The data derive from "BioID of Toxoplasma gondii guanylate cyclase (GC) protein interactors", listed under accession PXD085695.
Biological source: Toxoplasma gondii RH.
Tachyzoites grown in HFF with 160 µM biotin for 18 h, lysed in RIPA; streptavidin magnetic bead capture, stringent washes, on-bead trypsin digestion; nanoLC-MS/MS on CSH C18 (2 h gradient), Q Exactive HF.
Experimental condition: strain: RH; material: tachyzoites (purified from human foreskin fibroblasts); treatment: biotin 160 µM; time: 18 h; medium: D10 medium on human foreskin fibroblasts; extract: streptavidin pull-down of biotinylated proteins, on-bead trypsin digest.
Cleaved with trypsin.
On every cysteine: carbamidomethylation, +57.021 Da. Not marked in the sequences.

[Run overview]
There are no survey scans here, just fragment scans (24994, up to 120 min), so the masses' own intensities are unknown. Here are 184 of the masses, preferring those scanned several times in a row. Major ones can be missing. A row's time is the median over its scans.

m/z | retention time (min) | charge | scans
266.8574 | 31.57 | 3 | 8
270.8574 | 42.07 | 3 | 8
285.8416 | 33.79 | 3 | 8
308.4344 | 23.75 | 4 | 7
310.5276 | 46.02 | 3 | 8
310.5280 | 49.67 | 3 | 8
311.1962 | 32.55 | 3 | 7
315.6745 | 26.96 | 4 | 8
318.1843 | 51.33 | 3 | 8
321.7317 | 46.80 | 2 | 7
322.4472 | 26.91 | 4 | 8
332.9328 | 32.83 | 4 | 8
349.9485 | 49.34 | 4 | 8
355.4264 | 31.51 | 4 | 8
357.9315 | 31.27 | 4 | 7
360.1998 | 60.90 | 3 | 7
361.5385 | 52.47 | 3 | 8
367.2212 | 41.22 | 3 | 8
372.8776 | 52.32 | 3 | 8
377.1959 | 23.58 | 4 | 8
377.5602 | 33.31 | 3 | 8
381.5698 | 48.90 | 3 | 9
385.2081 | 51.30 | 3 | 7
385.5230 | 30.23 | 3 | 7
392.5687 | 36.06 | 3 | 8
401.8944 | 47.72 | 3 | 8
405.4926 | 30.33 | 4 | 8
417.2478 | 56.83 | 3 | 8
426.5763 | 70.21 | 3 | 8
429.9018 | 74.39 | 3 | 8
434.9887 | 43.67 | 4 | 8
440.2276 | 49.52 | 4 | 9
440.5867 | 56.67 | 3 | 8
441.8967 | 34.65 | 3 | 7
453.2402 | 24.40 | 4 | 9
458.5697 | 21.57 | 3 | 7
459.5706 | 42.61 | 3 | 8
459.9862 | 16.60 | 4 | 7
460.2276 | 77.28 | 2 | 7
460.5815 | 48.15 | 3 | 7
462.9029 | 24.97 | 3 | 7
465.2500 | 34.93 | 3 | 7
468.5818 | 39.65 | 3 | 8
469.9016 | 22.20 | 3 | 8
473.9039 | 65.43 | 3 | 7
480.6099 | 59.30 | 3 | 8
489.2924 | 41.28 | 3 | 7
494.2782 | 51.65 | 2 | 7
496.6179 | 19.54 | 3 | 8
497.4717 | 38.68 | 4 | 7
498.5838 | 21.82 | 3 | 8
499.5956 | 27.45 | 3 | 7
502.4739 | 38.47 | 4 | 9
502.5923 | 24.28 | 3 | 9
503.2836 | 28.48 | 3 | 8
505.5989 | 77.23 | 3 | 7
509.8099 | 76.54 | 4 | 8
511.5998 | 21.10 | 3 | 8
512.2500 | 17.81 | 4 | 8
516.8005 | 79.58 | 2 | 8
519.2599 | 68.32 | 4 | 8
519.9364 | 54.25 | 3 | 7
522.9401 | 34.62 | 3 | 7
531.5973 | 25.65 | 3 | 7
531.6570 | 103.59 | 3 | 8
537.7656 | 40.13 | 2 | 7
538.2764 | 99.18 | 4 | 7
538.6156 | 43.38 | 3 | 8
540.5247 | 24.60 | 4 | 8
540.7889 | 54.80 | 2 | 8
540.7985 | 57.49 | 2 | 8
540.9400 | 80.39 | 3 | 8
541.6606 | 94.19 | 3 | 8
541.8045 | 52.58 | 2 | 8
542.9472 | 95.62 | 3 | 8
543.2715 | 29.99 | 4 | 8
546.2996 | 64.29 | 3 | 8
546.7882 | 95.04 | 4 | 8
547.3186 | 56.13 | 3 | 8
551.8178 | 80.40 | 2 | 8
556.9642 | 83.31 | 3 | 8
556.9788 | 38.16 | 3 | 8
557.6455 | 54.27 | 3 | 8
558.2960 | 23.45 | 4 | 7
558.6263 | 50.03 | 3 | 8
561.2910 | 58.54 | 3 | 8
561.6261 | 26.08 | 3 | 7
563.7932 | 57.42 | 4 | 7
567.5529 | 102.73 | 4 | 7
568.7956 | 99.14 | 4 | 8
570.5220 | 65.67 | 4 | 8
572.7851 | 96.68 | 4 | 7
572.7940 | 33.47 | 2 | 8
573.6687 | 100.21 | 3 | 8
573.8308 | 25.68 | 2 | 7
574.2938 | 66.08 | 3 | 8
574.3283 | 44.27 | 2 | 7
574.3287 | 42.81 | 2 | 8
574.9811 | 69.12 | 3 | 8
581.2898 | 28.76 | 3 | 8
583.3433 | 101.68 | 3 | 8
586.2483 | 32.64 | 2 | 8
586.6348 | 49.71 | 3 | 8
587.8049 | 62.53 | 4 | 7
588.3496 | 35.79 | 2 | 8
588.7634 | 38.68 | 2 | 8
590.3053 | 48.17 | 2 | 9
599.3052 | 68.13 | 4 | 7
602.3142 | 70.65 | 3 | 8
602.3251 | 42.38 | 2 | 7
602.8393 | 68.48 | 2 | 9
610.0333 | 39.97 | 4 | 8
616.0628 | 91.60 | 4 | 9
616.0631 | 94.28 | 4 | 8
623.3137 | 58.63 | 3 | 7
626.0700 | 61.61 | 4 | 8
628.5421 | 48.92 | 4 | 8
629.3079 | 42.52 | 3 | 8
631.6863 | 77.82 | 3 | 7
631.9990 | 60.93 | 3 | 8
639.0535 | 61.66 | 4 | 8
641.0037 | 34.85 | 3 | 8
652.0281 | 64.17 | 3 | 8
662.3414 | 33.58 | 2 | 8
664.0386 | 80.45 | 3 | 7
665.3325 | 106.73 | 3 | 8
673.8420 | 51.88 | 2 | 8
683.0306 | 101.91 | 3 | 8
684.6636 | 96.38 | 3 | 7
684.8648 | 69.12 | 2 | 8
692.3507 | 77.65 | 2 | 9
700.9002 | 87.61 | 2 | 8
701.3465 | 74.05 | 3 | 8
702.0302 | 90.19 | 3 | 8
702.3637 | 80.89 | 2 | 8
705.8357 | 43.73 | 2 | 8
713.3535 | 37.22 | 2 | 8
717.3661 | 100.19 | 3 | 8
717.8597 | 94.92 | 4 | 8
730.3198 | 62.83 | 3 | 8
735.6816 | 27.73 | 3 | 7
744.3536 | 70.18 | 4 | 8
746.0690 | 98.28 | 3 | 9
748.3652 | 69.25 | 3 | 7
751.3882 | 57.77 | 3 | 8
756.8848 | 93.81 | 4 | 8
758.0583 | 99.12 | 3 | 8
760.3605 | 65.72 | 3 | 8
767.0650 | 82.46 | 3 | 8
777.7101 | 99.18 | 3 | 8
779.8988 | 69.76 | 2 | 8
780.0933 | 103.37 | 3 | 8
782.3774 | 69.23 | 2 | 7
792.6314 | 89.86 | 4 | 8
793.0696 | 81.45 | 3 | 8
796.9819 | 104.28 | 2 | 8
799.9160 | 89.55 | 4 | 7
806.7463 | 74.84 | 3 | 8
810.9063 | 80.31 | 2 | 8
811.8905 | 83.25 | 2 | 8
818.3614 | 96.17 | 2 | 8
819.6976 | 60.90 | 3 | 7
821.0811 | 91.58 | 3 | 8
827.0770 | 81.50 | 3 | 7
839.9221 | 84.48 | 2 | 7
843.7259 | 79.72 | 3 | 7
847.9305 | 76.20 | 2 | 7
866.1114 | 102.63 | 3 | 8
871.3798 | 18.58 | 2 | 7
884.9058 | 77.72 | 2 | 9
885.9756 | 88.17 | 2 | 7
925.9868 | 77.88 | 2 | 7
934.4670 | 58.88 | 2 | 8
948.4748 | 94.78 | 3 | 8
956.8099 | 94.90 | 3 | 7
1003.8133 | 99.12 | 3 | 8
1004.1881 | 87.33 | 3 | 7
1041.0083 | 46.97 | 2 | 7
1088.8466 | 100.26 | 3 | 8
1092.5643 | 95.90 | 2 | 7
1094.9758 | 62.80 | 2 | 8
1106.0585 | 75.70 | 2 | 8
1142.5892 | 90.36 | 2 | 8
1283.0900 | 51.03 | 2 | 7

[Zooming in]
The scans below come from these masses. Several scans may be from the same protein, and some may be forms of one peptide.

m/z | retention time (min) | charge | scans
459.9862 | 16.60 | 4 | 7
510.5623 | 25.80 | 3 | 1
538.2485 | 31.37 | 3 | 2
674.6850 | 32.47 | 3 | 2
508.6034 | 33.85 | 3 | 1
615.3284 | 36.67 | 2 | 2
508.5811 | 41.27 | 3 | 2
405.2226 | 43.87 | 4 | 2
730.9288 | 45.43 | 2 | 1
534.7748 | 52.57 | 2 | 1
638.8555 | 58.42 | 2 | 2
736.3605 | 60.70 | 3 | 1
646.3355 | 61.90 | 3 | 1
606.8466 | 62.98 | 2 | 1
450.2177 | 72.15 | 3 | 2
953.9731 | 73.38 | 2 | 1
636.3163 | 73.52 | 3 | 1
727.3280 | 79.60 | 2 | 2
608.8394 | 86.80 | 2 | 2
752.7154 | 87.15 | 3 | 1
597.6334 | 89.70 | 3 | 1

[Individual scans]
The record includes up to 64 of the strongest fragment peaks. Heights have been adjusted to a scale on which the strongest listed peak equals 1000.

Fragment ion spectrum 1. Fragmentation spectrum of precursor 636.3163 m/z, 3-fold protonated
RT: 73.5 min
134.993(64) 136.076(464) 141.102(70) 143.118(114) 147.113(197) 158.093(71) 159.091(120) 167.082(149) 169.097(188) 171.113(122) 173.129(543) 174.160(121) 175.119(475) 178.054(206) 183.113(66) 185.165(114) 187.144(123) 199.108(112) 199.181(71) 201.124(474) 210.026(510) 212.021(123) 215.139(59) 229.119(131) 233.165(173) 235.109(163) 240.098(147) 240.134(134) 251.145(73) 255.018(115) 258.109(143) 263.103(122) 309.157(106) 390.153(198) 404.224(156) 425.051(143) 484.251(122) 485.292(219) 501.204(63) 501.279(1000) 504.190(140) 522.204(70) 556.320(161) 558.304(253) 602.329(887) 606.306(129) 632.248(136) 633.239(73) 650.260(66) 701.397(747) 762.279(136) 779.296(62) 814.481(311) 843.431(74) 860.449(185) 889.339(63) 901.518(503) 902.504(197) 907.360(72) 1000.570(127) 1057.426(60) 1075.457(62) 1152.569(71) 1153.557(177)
Peptide: QMFDQEQVSLVTPAASR, confident, 99%
From: Myosin F (TGRH88_065010, A0A7J6JWW4)
Fragment ions: [(141.102, "internal-PA-CO"), (158.093, "y1-NH3"), (169.097, "internal-PA"), (171.113, "internal-TP-CO"), (173.129, "internal-SL-CO"), (175.119, "y1"), (183.113, "internal-SL-H2O"), (199.108, "internal-TP"), (201.124, "internal-SL"), (235.109, "internal-FD-CO"), (240.098, "internal-QE-H2O"), (240.134, "internal-PAA"), (251.145, "y5^2+"), (258.109, "internal-QE"), (263.103, "internal-FD"), (390.153, "b3-NH3"), (404.224, "y4"), (484.251, "y5-NH3"), (501.279, "y5"), (504.190, "b4-H2O"), (522.204, "b4"), (602.329, "y6"), (632.248, "b5-H2O"), (633.239, "b5-NH3"), (650.260, "b5"), (701.397, "y7"), (762.279, "b6-NH3"), (779.296, "b6"), (814.481, "y8"), (889.339, "b7-H2O"), (901.518, "y9"), (907.360, "b7"), (1000.570, "y10"), (1075.457, "b9-H2O")]

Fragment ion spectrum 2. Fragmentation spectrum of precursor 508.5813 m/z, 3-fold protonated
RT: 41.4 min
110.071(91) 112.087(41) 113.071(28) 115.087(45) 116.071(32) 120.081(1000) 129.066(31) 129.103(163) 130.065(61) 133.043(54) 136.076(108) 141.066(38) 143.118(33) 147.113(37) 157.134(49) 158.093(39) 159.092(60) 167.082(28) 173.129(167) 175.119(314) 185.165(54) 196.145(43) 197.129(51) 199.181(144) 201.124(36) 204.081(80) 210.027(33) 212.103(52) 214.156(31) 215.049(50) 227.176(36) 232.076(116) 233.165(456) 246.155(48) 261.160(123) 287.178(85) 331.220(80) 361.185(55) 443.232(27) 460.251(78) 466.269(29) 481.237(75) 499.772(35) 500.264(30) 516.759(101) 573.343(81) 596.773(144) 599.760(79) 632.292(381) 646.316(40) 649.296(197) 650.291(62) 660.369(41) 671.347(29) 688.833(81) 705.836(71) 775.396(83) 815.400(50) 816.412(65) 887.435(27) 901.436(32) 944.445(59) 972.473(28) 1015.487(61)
Peptide: FLACAGSEDLERR, confident, 99%
From: Myosin F (TGRH88_065010, A0A7J6JWW4)
Fragment ions: [(112.087, "imm(R-NH3)"), (120.081, "imm(F)"), (129.066, "internal-AG"), (133.043, "imm(C(cam))"), (158.093, "y1-NH3"), (175.119, "y1"), (204.081, "internal-AC-CO"), (232.076, "internal-AC"), (233.165, "a2"), (261.160, "b2"), (287.178, "y4^2+"), (331.220, "y2"), (443.232, "y3-NH3"), (481.237, "y8^2+"), (516.759, "y9^2+"), (573.343, "y4"), (596.773, "y10^2+"), (632.292, "y11^2+"), (671.347, "y5-NH3"), (688.833, "y12^2+"), (944.445, "y8-NH3"), (1015.487, "y9-NH3")]

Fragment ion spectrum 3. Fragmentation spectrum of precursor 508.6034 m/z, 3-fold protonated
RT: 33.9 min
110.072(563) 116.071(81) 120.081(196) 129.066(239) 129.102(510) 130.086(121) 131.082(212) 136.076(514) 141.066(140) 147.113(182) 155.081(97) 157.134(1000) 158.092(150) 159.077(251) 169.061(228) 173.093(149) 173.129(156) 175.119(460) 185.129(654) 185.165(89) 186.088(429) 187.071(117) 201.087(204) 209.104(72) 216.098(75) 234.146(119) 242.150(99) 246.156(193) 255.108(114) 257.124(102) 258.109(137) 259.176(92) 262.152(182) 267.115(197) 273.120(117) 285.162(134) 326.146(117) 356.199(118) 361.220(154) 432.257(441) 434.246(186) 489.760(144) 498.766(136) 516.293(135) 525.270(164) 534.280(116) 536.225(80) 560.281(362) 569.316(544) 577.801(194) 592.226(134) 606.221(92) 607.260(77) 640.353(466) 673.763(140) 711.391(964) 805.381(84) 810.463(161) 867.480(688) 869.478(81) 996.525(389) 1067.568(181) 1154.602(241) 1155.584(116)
Peptide: LAGQSAEGVAAHAVSR, confident, 99%
From: Mitogen-activated protein kinase (TGRH88_076990, A0A7J6K4C1)
Fragment ions: [(110.072, "imm(H)"), (129.066, "internal-AG"), (131.082, "internal-SA-CO"), (141.066, "internal-SA-H2O"), (157.134, "a2"), (158.092, "y1-NH3"), (159.077, "internal-SA"), (169.061, "internal-EG-H2O"), (173.093, "internal-AE-CO"), (175.119, "y1"), (185.129, "b2"), (186.088, "internal-GQ"), (187.071, "internal-EG"), (201.087, "internal-AE"), (209.104, "internal-AH"), (216.098, "internal-QS"), (242.150, "b3"), (255.108, "internal-GQS-H2O"), (257.124, "internal-AGQ"), (258.109, "internal-AEG"), (262.152, "y2"), (273.120, "internal-GQS"), (285.162, "y5^2+"), (356.199, "y7^2+"), (361.220, "y3"), (432.257, "y4"), (434.246, "y9^2+"), (489.760, "y10-H2O^2+"), (498.766, "y10^2+"), (534.280, "y11^2+"), (569.316, "y5"), (577.801, "y12^2+"), (640.353, "y6"), (711.391, "y7"), (810.463, "y8"), (867.480, "y9"), (996.525, "y10"), (1067.568, "y11"), (1154.602, "y12")]

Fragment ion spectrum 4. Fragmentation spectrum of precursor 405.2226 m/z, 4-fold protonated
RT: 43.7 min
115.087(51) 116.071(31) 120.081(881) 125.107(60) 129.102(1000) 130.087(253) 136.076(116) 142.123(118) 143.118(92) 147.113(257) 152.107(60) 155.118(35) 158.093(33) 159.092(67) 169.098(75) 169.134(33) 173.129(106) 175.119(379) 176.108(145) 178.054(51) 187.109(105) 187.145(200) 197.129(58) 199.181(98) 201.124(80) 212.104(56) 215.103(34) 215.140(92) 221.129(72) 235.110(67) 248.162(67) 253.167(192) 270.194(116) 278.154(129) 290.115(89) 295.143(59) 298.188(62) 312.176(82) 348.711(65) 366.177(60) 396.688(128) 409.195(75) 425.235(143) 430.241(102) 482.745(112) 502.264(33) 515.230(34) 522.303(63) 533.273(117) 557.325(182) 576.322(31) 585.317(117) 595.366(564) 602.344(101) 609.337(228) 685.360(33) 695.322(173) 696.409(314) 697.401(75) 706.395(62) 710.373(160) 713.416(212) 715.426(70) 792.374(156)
Peptide: LLRPSMKPGGTAMMK, fairly confident, 90%
From: Myosin F (TGRH88_065010, A0A7J6JWW4)
Fragment ions: [(129.102, "y1-H2O"), (130.087, "y1-NH3"), (147.113, "y1"), (199.181, "a2"), (278.154, "y2"), (396.688, "y8^2+"), (409.195, "y3"), (502.264, "y14^3+"), (695.322, "y7"), (792.374, "y8")]

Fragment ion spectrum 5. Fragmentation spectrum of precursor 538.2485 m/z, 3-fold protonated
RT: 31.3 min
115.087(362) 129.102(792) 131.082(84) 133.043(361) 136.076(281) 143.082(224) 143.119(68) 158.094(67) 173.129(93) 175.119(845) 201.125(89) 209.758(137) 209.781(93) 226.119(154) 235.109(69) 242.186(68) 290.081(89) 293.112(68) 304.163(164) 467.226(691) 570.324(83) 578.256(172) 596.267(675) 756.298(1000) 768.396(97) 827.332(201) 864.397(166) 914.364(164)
Peptide: AALKDAESACEYER, confident, 99%
From: Myosin F (TGRH88_065010, A0A7J6JWW4)
Fragment ions: [(115.087, "a2"), (133.043, "imm(C(cam))"), (136.076, "imm(Y)"), (143.082, "b2"), (158.094, "y1-NH3"), (175.119, "y1"), (242.186, "internal-LK"), (290.081, "internal-CE"), (293.112, "internal-EY"), (304.163, "y2"), (467.226, "y3"), (570.324, "b6"), (578.256, "y4-H2O"), (596.267, "y4"), (756.298, "y5"), (768.396, "b8-H2O"), (827.332, "y6"), (914.364, "y7")]

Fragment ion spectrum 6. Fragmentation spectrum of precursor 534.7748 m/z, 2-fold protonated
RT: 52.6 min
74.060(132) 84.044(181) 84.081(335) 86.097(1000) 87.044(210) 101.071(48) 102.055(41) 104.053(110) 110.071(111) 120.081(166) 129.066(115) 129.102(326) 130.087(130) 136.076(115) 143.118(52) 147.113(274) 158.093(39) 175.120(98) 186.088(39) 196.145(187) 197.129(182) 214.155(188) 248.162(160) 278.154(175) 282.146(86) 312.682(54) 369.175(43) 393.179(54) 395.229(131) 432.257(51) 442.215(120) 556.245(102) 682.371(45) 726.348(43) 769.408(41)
Peptide: QITGLYDMK, confident, 99%
From: Myosin F (TGRH88_065010, A0A7J6JWW4)
Fragment ions: [(74.060, "imm(T)"), (84.044, "imm(Q-NH3)"), (84.081, "imm(K-NH3)"), (86.097, "imm(L/I)"), (101.071, "a1"), (104.053, "imm(M)"), (129.102, "y1-H2O"), (130.087, "y1-NH3"), (136.076, "imm(Y)"), (147.113, "y1"), (214.155, "a2"), (278.154, "y2"), (393.179, "y3"), (556.245, "y4"), (726.348, "y6")]

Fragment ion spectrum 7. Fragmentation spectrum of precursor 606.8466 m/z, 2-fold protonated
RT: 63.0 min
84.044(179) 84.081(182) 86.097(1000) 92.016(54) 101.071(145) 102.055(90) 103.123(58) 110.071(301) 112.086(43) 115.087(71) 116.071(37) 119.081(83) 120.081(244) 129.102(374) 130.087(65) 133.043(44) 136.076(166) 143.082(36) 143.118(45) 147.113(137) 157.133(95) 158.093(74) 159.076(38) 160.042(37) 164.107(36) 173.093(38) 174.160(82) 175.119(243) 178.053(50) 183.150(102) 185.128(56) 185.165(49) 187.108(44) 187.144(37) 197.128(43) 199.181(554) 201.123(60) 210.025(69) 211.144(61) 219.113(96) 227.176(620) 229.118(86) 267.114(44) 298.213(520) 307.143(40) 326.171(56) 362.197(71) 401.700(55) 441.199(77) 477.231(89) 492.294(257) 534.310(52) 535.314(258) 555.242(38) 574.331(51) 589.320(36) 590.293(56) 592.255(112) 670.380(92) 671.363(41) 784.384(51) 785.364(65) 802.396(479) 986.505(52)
Peptide: IIAIPIDDNTK, confident, 99%
From: Mitogen-activated protein kinase (TGRH88_076990, A0A7J6K4C1)
Fragment ions: [(84.081, "imm(K-NH3)"), (86.097, "imm(L/I)"), (129.102, "y1-H2O"), (130.087, "y1-NH3"), (147.113, "y1"), (157.133, "internal-IA-CO"), (183.150, "internal-IP-CO"), (185.128, "internal-IA"), (199.181, "a2"), (201.123, "internal-ID-CO"), (211.144, "internal-IP"), (227.176, "b2"), (229.118, "internal-ID"), (298.213, "b3"), (326.171, "internal-PID"), (401.700, "y7^2+"), (441.199, "internal-PIDD"), (477.231, "y4"), (555.242, "internal-PIDDN"), (592.255, "y5"), (784.384, "y7-H2O"), (785.364, "y7-NH3"), (802.396, "y7")]

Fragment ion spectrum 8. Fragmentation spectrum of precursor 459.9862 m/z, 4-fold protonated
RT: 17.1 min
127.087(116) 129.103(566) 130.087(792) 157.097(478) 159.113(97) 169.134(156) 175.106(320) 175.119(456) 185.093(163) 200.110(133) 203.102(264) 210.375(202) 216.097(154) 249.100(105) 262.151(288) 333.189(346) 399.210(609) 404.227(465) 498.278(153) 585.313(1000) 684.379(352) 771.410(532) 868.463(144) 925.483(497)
Peptide: TTDSKEHIGPSVSVHSR, confident, 99%
From: Myosin F (TGRH88_065010, A0A7J6JWW4)
Fragment ions: [(175.106, "a2"), (175.119, "y1"), (185.093, "b2-H2O"), (200.110, "y3^2+"), (203.102, "b2"), (262.151, "y2"), (399.210, "y3"), (498.278, "y4"), (585.313, "y5"), (684.379, "y6"), (771.410, "y7"), (868.463, "y8"), (925.483, "y9")]

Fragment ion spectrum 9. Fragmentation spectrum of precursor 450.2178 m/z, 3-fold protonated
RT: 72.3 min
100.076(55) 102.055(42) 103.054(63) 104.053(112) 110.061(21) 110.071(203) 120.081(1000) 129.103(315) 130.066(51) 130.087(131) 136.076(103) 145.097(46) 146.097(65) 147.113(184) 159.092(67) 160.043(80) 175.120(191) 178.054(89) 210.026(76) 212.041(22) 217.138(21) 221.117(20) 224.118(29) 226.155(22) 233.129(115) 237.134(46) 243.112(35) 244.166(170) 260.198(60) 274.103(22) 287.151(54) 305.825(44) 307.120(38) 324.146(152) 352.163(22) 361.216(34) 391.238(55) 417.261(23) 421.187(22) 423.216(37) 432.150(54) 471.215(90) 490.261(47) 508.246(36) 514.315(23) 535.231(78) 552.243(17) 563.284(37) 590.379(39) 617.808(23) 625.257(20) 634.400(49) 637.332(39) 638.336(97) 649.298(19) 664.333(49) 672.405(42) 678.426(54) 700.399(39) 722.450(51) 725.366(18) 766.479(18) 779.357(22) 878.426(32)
Peptide: FWHVDTGDMLK, confident, 99%
From: Myosin F (TGRH88_065010, A0A7J6JWW4)
Fragment ions: [(104.053, "imm(M)"), (110.071, "imm(H)"), (120.081, "imm(F)"), (129.103, "y1-H2O"), (130.087, "y1-NH3"), (147.113, "y1"), (159.092, "imm(W)"), (237.134, "internal-HV"), (260.198, "y2"), (274.103, "internal-DTG"), (324.146, "internal-WH"), (352.163, "internal-HVD"), (391.238, "y3"), (423.216, "internal-WHV"), (471.215, "b3"), (508.246, "y9^2+"), (563.284, "y5"), (664.333, "y6"), (779.357, "y7"), (878.426, "y8")]

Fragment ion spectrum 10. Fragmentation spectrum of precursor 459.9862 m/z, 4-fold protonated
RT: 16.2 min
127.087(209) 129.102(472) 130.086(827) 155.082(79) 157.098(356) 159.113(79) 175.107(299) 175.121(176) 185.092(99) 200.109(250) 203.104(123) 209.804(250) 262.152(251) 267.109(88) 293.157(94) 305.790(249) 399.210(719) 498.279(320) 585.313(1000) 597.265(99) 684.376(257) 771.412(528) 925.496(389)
The same precursor as scan 8. Shared peaks include scan 8's y2, y3, y3^2+, y4, y5, y6, y7 and y9.
Peptide: TTDSKEHIGPSVSVHSR, confident, 99%
From: Myosin F (TGRH88_065010, A0A7J6JWW4)
Fragment ions: [(127.087, "internal-GP-CO"), (155.082, "internal-GP"), (175.107, "a2"), (175.121, "y1"), (185.092, "b2-H2O"), (200.109, "y3^2+"), (203.104, "b2"), (262.152, "y2"), (267.109, "internal-EH"), (293.157, "y5^2+"), (399.210, "y3"), (498.279, "y4"), (585.313, "y5"), (684.376, "y6"), (771.412, "y7"), (925.496, "y9")]

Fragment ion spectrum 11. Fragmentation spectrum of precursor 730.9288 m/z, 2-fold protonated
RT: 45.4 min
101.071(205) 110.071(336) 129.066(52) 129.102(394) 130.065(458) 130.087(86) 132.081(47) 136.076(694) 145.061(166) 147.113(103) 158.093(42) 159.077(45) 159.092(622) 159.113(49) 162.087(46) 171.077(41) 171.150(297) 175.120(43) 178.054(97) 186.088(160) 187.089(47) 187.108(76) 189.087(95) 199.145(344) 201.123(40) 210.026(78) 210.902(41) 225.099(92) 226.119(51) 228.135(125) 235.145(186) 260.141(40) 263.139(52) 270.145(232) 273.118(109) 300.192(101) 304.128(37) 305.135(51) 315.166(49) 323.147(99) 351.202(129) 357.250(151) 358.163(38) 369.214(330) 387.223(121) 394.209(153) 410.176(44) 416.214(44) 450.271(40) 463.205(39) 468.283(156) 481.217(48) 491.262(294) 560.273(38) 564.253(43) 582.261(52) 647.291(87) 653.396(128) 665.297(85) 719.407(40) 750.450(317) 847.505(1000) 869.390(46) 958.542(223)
Peptide: VVTSVQPPPAQPLK, confident, 98%
From: Serine/threonine-protein phosphatase (BN1205_095420, A0A0F7VBP3)
Fragment ions: [(101.071, "imm(Q)"), (129.102, "y1-H2O"), (130.087, "y1-NH3"), (147.113, "y1"), (171.150, "a2"), (199.145, "b2"), (300.192, "b3"), (315.166, "internal-SVQ"), (357.250, "y3"), (369.214, "b4-H2O"), (387.223, "b4"), (394.209, "internal-PPAQ"), (416.214, "internal-TSVQ"), (468.283, "b5-H2O"), (491.262, "internal-PPPAQ"), (653.396, "y6"), (750.450, "y7"), (847.505, "y8"), (958.542, "b10-H2O")]

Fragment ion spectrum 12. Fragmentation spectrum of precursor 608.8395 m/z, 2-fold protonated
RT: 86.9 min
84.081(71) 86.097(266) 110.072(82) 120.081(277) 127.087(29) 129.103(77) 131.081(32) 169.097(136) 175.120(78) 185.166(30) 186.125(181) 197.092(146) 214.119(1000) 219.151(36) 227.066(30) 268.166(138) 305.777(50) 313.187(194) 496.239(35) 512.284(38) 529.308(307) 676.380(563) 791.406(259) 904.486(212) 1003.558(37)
Peptide: VNVLDFPGLSR, confident, 99%
From: Myosin F (TGRH88_065010, A0A7J6JWW4)
Fragment ions: [(86.097, "imm(L/I)"), (120.081, "imm(F)"), (175.120, "y1"), (186.125, "a2"), (197.092, "b2-NH3"), (214.119, "b2"), (268.166, "internal-PGL"), (313.187, "b3"), (512.284, "y5-NH3"), (529.308, "y5"), (676.380, "y6"), (791.406, "y7"), (904.486, "y8"), (1003.558, "y9")]

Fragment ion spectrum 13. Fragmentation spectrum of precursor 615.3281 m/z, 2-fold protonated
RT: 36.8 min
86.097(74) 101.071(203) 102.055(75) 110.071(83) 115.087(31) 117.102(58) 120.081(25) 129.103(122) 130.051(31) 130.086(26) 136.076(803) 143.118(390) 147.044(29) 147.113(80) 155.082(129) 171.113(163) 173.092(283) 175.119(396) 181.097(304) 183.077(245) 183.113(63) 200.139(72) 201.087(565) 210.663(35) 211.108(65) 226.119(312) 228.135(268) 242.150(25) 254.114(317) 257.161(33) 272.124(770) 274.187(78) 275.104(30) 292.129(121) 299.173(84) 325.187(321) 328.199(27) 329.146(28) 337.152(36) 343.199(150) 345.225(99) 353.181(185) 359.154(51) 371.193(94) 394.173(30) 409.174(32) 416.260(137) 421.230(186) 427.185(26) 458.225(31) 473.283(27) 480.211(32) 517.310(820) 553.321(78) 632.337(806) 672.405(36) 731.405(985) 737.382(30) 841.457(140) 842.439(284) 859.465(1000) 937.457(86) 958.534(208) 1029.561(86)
Peptide: EAAVQVDTAAVR, confident, 99%
From: Myosin F (TGRH88_065010, A0A7J6JWW4)
Fragment ions: [(101.071, "imm(Q)"), (102.055, "a1"), (143.118, "internal-AV-CO"), (171.113, "internal-AV"), (173.092, "a2"), (175.119, "y1"), (183.077, "b2-H2O"), (200.139, "internal-VQ-CO"), (201.087, "b2"), (228.135, "internal-VQ"), (242.150, "internal-AAV"), (254.114, "b3-H2O"), (257.161, "y2-NH3"), (272.124, "b3"), (274.187, "y2"), (299.173, "internal-AVQ"), (328.199, "y3-NH3"), (343.199, "a4"), (345.225, "y3"), (353.181, "b4-H2O"), (359.154, "internal-DTAA"), (371.193, "b4"), (416.260, "y4"), (421.230, "y8-H2O^2+"), (517.310, "y5"), (632.337, "y6"), (731.405, "y7"), (841.457, "y8-H2O"), (842.439, "y8-NH3"), (859.465, "y8"), (958.534, "y9"), (1029.561, "y10")]

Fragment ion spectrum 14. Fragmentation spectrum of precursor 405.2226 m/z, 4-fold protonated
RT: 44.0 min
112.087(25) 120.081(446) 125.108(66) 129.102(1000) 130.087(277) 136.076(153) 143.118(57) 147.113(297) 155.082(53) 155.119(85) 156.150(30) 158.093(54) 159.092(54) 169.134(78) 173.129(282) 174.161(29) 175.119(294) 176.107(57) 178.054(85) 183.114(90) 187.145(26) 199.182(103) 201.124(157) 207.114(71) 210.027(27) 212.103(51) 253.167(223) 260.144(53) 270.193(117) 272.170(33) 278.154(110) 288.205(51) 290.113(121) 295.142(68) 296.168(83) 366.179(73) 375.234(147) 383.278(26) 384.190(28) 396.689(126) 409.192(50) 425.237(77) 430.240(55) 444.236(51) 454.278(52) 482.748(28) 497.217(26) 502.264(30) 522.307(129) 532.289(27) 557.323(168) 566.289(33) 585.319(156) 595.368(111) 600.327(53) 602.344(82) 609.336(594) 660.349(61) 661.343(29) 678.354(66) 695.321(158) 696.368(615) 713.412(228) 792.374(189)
The same precursor as scan 4 and at about the same time. Shared peaks include scan 4's y1, y2, y3, y7, y8, y8^2+ and y14^3+.
Peptide: LLRPSMKPGGTAMMK, confident, 99%
From: Myosin F (TGRH88_065010, A0A7J6JWW4)
Fragment ions: [(112.087, "imm(R-NH3)"), (129.102, "y1-H2O"), (130.087, "y1-NH3"), (147.113, "y1"), (199.182, "a2"), (260.144, "y2-H2O"), (278.154, "y2"), (383.278, "b3"), (396.689, "y8^2+"), (409.192, "y3"), (502.264, "y14^3+"), (695.321, "y7"), (792.374, "y8")]

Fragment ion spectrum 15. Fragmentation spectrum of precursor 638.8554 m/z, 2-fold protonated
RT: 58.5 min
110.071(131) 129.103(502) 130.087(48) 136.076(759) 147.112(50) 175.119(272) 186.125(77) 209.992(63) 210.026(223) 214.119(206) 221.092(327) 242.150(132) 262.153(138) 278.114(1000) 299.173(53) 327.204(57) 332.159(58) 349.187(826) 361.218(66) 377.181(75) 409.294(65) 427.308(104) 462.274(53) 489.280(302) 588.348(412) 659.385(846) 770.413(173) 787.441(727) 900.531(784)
Peptide: YGGVLQAVQVSR, confident, 99%
From: Myosin F (TGRH88_065010, A0A7J6JWW4)
Fragment ions: [(136.076, "imm(Y)"), (175.119, "y1"), (214.119, "internal-GGV"), (221.092, "b2"), (242.150, "internal-LQ"), (262.153, "y2"), (278.114, "b3"), (299.173, "internal-QAV"), (327.204, "internal-VQV"), (349.187, "a4"), (361.218, "y3"), (377.181, "b4"), (489.280, "y4"), (588.348, "y5"), (659.385, "y6"), (770.413, "b8-H2O"), (787.441, "y7"), (900.531, "y8")]

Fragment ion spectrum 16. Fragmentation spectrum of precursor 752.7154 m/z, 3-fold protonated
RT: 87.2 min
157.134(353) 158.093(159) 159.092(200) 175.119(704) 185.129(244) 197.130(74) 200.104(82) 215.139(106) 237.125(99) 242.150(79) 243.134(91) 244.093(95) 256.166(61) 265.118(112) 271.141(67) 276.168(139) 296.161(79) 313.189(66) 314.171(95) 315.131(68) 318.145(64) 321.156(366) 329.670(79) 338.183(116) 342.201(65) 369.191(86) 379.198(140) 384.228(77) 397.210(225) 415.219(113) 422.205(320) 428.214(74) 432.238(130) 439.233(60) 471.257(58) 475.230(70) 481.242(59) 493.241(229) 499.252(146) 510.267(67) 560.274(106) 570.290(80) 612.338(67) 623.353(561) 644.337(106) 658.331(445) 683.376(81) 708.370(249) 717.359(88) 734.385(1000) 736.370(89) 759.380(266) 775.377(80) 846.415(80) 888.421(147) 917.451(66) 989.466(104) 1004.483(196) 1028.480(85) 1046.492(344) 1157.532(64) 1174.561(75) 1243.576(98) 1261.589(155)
Peptide: ALADGALAAQLSQGTETPEAWR, confident, 99%
From: Myosin F (TGRH88_065010, A0A7J6JWW4)
Fragment ions: [(157.134, "a2"), (158.093, "y1-NH3"), (159.092, "imm(W)"), (175.119, "y1"), (185.129, "b2"), (200.104, "internal-AQ"), (242.150, "internal-QL"), (244.093, "internal-ADG"), (256.166, "b3"), (271.141, "internal-AAQ"), (313.189, "internal-AQL"), (315.131, "internal-ADGA"), (321.156, "y5-NH3^2+"), (329.670, "y5^2+"), (384.228, "internal-LAAQ"), (428.214, "b5"), (432.238, "y3"), (471.257, "a6"), (481.242, "b6-H2O"), (499.252, "b6"), (612.338, "b7"), (658.331, "y5"), (683.376, "b8"), (759.380, "y6"), (888.421, "y7"), (989.466, "y8"), (1028.480, "y9-H2O"), (1046.492, "y9"), (1157.532, "y10-NH3"), (1174.561, "y10"), (1243.576, "y11-H2O"), (1261.589, "y11")]

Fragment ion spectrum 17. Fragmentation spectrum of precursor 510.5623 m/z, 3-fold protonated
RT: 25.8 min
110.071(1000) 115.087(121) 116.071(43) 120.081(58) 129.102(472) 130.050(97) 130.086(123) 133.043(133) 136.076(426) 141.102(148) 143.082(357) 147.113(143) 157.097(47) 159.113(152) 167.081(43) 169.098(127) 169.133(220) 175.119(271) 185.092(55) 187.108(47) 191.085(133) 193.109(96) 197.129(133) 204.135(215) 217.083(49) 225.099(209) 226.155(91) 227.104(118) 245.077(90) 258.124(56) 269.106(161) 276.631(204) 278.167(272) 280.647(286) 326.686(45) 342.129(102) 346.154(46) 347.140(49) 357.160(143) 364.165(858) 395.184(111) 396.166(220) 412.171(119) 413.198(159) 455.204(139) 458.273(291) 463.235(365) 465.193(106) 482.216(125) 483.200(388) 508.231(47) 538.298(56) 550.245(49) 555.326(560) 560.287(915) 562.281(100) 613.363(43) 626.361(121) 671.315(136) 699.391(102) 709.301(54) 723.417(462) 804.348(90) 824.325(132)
Peptide: QFHSPEDEPVCGK, confident, 99%
From: Mitogen-activated protein kinase (TGRH88_076990, A0A7J6K4C1)
Fragment ions: [(110.071, "imm(H)"), (120.081, "imm(F)"), (129.102, "y1-H2O"), (130.086, "y1-NH3"), (133.043, "imm(C(cam))"), (147.113, "y1"), (157.097, "internal-SP-CO"), (167.081, "internal-SP-H2O"), (169.133, "internal-PV-CO"), (185.092, "internal-SP"), (187.108, "y2-NH3"), (197.129, "internal-PV"), (204.135, "y2"), (217.083, "internal-ED-CO"), (225.099, "internal-HS"), (227.104, "internal-PE"), (245.077, "internal-ED"), (258.124, "b2-H2O"), (280.647, "y5^2+"), (342.129, "internal-PED"), (346.154, "y3-H2O"), (347.140, "y3-NH3"), (357.160, "internal-PVC"), (364.165, "y3"), (395.184, "b3-H2O"), (396.166, "b3-NH3"), (412.171, "b7-H2O^2+"), (413.198, "b3"), (463.235, "y4"), (482.216, "b4-H2O"), (483.200, "b4-NH3"), (550.245, "y10-H2O^2+"), (560.287, "y5"), (671.315, "y6-H2O"), (709.301, "b6-NH3"), (824.325, "b7-NH3")]
Further peaks fit a co-eluting peptide: HMKPSVEPAPPVSR [z=3] - y1 175.119, b2 269.106, y4 458.273, y5 555.326, y6 626.361, y7 723.417

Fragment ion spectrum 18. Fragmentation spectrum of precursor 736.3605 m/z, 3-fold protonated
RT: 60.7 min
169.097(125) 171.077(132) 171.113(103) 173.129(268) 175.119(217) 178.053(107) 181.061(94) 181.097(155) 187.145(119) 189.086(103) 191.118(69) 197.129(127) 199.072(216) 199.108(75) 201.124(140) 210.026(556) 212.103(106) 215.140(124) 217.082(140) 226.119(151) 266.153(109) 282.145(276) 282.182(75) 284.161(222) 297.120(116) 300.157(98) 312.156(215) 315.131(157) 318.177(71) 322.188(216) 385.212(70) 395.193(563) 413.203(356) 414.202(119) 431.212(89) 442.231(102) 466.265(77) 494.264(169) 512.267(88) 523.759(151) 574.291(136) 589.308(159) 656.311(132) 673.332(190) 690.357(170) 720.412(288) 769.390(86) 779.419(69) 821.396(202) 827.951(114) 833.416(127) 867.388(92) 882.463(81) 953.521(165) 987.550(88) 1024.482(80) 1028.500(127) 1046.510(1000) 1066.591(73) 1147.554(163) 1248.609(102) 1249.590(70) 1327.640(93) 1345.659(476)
Peptide: ESLTVGSSTPTTPQMTFGTHK, confident, 99%
From: Myosin F (TGRH88_065010, A0A7J6JWW4)
Fragment ions: [(189.086, "a2"), (199.072, "b2-H2O"), (217.082, "b2"), (282.145, "internal-TPT-H2O"), (300.157, "internal-TPT"), (312.156, "b3-H2O"), (413.203, "b4-H2O"), (431.212, "b4"), (512.267, "b5-H2O"), (523.759, "y9^2+"), (589.308, "y5"), (656.311, "internal-PTTPQM"), (673.332, "y12^2+"), (690.357, "y6"), (821.396, "y7"), (1028.500, "y9-H2O"), (1046.510, "y9"), (1147.554, "y10"), (1248.609, "y11"), (1327.640, "y12-H2O"), (1345.659, "y12")]

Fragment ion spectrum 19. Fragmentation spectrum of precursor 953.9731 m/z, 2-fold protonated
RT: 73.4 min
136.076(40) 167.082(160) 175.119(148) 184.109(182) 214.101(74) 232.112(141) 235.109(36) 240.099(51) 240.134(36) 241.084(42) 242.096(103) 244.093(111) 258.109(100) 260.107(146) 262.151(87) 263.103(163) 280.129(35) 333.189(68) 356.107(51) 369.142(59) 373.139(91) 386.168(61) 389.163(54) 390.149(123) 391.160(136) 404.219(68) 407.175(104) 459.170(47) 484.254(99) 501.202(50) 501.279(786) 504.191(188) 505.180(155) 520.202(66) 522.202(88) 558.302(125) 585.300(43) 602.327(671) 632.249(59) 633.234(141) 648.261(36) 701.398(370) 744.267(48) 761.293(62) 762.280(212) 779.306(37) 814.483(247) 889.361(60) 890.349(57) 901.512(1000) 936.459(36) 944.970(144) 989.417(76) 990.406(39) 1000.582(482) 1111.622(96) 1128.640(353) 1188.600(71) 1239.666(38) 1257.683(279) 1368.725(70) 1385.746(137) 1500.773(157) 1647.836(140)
Same neutral mass as scan 1, at another charge and at about the same time. Shared peaks include that scan's b6, y1, y5, y6, y7, y8, y9 and y10.
Peptide: QMFDQEQVSLVTPAASR, confident, 99%
From: Myosin F (TGRH88_065010, A0A7J6JWW4)
Fragment ions: [(175.119, "y1"), (232.112, "a2"), (235.109, "internal-FD-CO"), (240.099, "internal-QE-H2O"), (240.134, "internal-PAA"), (242.096, "b2-H2O"), (244.093, "internal-DQ"), (258.109, "internal-QE"), (260.107, "b2"), (262.151, "y2"), (263.103, "internal-FD"), (333.189, "y3"), (373.139, "internal-DQE"), (386.168, "internal-QEQ"), (389.163, "b3-H2O"), (390.149, "b3-NH3"), (391.160, "internal-FDQ"), (407.175, "b3"), (484.254, "y5-NH3"), (501.279, "y5"), (504.191, "b4-H2O"), (505.180, "b4-NH3"), (520.202, "internal-FDQE"), (522.202, "b4"), (585.300, "y6-NH3"), (602.327, "y6"), (632.249, "b5-H2O"), (633.234, "b5-NH3"), (701.398, "y7"), (761.293, "b6-H2O"), (762.280, "b6-NH3"), (779.306, "b6"), (814.483, "y8"), (889.361, "b7-H2O"), (901.512, "y9"), (944.970, "precursor-H2O^2+"), (1000.582, "y10"), (1111.622, "y11-NH3"), (1128.640, "y11"), (1239.666, "y12-H2O"), (1257.683, "y12"), (1368.725, "y13-NH3"), (1385.746, "y13"), (1500.773, "y14"), (1647.836, "y15")]

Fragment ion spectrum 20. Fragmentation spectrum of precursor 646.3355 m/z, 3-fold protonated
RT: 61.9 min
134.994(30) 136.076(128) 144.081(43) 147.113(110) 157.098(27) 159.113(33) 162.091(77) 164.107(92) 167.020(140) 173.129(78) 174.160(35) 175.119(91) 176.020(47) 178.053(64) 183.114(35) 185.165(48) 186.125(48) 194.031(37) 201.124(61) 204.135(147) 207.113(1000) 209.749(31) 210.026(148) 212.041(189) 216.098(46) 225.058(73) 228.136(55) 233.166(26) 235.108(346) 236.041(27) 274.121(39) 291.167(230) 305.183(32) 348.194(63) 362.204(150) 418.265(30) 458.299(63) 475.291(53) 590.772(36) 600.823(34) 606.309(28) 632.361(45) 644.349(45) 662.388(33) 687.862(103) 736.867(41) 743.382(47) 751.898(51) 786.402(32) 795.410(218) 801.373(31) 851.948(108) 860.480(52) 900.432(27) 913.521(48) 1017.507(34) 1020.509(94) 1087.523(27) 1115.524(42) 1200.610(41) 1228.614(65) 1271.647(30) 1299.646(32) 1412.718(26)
Peptide: SFLSQSSMRPAGNVLASGK, confident, 99%
From: Myosin F (TGRH88_065010, A0A7J6JWW4)
Fragment ions: [(147.113, "y1"), (173.129, "internal-LS-CO"), (183.114, "internal-LS-H2O"), (186.125, "y2-H2O"), (201.124, "internal-LS"), (204.135, "y2"), (207.113, "a2"), (216.098, "internal-SQ"), (235.108, "b2"), (291.167, "y3"), (348.194, "b3"), (362.204, "y4"), (475.291, "y5"), (600.823, "y12^2+"), (644.349, "y13^2+"), (687.862, "y14^2+"), (743.382, "y15-NH3^2+"), (751.898, "y15^2+"), (786.402, "y16-H2O^2+"), (795.410, "y16^2+"), (851.948, "y17^2+"), (913.521, "y10")]

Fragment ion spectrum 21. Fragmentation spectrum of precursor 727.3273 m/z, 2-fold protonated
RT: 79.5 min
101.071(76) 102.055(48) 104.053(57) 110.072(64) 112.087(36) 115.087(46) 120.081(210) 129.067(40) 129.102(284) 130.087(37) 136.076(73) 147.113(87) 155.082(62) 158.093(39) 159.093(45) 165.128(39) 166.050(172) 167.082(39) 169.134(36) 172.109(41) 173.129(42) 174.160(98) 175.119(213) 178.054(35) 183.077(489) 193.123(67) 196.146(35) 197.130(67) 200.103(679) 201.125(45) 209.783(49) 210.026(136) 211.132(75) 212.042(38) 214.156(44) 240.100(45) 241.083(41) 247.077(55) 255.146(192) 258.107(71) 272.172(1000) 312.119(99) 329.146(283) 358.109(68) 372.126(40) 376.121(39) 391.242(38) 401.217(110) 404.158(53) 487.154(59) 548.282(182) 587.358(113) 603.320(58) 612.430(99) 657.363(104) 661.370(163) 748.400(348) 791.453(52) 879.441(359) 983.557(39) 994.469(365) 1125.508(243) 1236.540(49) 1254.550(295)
Peptide: AQEMDMSLFEPR, confident, 99%
From: Myosin F (TGRH88_065010, A0A7J6JWW4)
Fragment ions: [(101.071, "imm(Q)"), (102.055, "imm(E)"), (104.053, "imm(M)"), (112.087, "imm(R-NH3)"), (120.081, "imm(F)"), (158.093, "y1-NH3"), (172.109, "a2"), (173.129, "internal-SL-CO"), (175.119, "y1"), (183.077, "b2-NH3"), (200.103, "b2"), (201.125, "internal-SL"), (240.100, "internal-QE-H2O"), (247.077, "internal-MD"), (255.146, "y2-NH3"), (258.107, "internal-QE"), (272.172, "y2"), (312.119, "b3-NH3"), (329.146, "b3"), (358.109, "internal-EMD-H2O"), (376.121, "internal-EMD"), (401.217, "y3"), (548.282, "y4"), (661.370, "y5"), (748.400, "y6"), (879.441, "y7"), (994.469, "y8"), (1125.508, "y9"), (1236.540, "y10-H2O"), (1254.550, "y10")]

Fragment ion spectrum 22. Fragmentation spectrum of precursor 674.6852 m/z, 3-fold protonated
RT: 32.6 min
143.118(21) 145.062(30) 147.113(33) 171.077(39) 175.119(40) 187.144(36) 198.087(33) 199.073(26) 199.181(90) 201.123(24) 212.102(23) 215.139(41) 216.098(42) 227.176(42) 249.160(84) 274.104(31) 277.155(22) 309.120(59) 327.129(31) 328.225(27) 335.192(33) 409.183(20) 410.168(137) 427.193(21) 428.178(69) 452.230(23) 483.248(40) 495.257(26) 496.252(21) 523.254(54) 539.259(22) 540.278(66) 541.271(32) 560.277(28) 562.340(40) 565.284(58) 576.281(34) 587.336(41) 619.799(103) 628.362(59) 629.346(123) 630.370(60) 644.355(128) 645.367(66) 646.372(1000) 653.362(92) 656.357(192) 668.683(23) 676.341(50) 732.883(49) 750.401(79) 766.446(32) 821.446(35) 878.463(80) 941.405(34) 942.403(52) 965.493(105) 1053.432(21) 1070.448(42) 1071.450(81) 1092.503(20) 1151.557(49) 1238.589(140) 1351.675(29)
Peptide: QSQTILISGESGAGKTESTK, confident, 99%
From: Myosin F (TGRH88_065010, A0A7J6JWW4)
Fragment ions: [(147.113, "y1"), (198.087, "b2-H2O"), (199.073, "b2-NH3"), (216.098, "b2"), (274.104, "internal-SGE"), (327.129, "b3-NH3"), (328.225, "internal-TIL"), (335.192, "y3"), (427.193, "b4-H2O"), (428.178, "b4-NH3"), (483.248, "y10^2+"), (539.259, "y11-NH3^2+"), (540.278, "b5-H2O"), (565.284, "y5"), (576.281, "y12^2+"), (619.799, "y13^2+"), (653.362, "b6-H2O"), (668.683, "precursor-H2O^3+"), (676.341, "y14^2+"), (732.883, "y15^2+"), (750.401, "y7"), (766.446, "b7-H2O"), (821.446, "y8"), (878.463, "y9"), (965.493, "y10"), (1151.557, "y12"), (1238.589, "y13"), (1351.675, "y14")]

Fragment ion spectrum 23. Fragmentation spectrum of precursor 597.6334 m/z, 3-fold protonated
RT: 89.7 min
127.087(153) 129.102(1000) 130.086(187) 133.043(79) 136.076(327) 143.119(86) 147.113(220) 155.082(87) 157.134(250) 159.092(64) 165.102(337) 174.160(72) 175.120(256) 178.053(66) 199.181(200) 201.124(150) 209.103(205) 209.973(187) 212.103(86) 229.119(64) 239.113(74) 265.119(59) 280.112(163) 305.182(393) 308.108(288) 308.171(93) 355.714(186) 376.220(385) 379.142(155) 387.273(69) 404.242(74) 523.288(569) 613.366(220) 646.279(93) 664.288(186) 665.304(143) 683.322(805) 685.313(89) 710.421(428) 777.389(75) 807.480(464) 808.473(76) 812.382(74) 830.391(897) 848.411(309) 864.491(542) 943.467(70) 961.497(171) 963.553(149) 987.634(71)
Peptide: ALKFDDTGLFCFAGTK, fairly confident, 90%
From: Myosin F (TGRH88_065010, A0A7J6JWW4)
Fragment ions: [(129.102, "y1-H2O"), (130.086, "y1-NH3"), (133.043, "imm(C(cam))"), (147.113, "y1"), (157.134, "a2"), (305.182, "y3"), (376.220, "y4"), (379.142, "internal-CFA"), (523.288, "y5"), (665.304, "y6-H2O"), (683.322, "y6"), (812.382, "y7-H2O"), (830.391, "y7"), (848.411, "b8"), (943.467, "y8"), (961.497, "b9")]

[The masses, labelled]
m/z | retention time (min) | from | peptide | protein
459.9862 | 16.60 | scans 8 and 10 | TTDSKEHIGPSVSVHSR | Myosin F (A0A7J6JWW4)
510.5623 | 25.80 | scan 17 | QFHSPEDEPVCGK | Mitogen-activated protein kinase (A0A7J6K4C1)
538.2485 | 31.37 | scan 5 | AALKDAESACEYER | Myosin F (A0A7J6JWW4)
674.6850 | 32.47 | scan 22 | QSQTILISGESGAGKTESTK | Myosin F (A0A7J6JWW4)
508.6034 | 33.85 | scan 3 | LAGQSAEGVAAHAVSR | Mitogen-activated protein kinase (A0A7J6K4C1)
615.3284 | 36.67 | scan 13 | EAAVQVDTAAVR | Myosin F (A0A7J6JWW4)
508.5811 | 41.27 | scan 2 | FLACAGSEDLERR | Myosin F (A0A7J6JWW4)
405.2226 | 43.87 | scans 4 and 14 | LLRPSMKPGGTAMMK | Myosin F (A0A7J6JWW4)
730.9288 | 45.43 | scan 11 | VVTSVQPPPAQPLK | Serine/threonine-protein phosphatase (A0A0F7VBP3)
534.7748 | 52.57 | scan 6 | QITGLYDMK | Myosin F (A0A7J6JWW4)
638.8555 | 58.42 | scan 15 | YGGVLQAVQVSR | Myosin F (A0A7J6JWW4)
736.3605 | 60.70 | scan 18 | ESLTVGSSTPTTPQMTFGTHK | Myosin F (A0A7J6JWW4)
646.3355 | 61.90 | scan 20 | SFLSQSSMRPAGNVLASGK | Myosin F (A0A7J6JWW4)
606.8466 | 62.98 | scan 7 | IIAIPIDDNTK | Mitogen-activated protein kinase (A0A7J6K4C1)
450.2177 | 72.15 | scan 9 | FWHVDTGDMLK | Myosin F (A0A7J6JWW4)
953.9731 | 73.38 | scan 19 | QMFDQEQVSLVTPAASR | Myosin F (A0A7J6JWW4)
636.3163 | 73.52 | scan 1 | QMFDQEQVSLVTPAASR | Myosin F (A0A7J6JWW4)
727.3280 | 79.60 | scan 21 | AQEMDMSLFEPR | Myosin F (A0A7J6JWW4)
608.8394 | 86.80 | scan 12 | VNVLDFPGLSR | Myosin F (A0A7J6JWW4)
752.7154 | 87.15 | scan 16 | ALADGALAAQLSQGTETPEAWR | Myosin F (A0A7J6JWW4)
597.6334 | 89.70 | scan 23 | ALKFDDTGLFCFAGTK | Myosin F (A0A7J6JWW4)

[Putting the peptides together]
- Scans 1, 2, 4, 5, 6, 8, 9, 10, 12, 13, 14, 15, 16, 18, 19, 20, 21, 22 and 23: 16 peptides of Myosin F (TGRH88_065010, A0A7J6JWW4). These scans cover residues 131-139, 194-213, 218-230, 344-355, 744-755, 773-794, 1073-1093, 1147-1160, 1322-1332, 1404-1415, 1535-1553, 1560-1574, 1638-1671, 1702-1712 and 1764-1779 of its 1953 residues.
- Scans 3, 7 and 17: 3 peptides of Mitogen-activated protein kinase (TGRH88_076990, A0A7J6K4C1). These scans cover residues 308-331 and 627-642 of its 692 residues.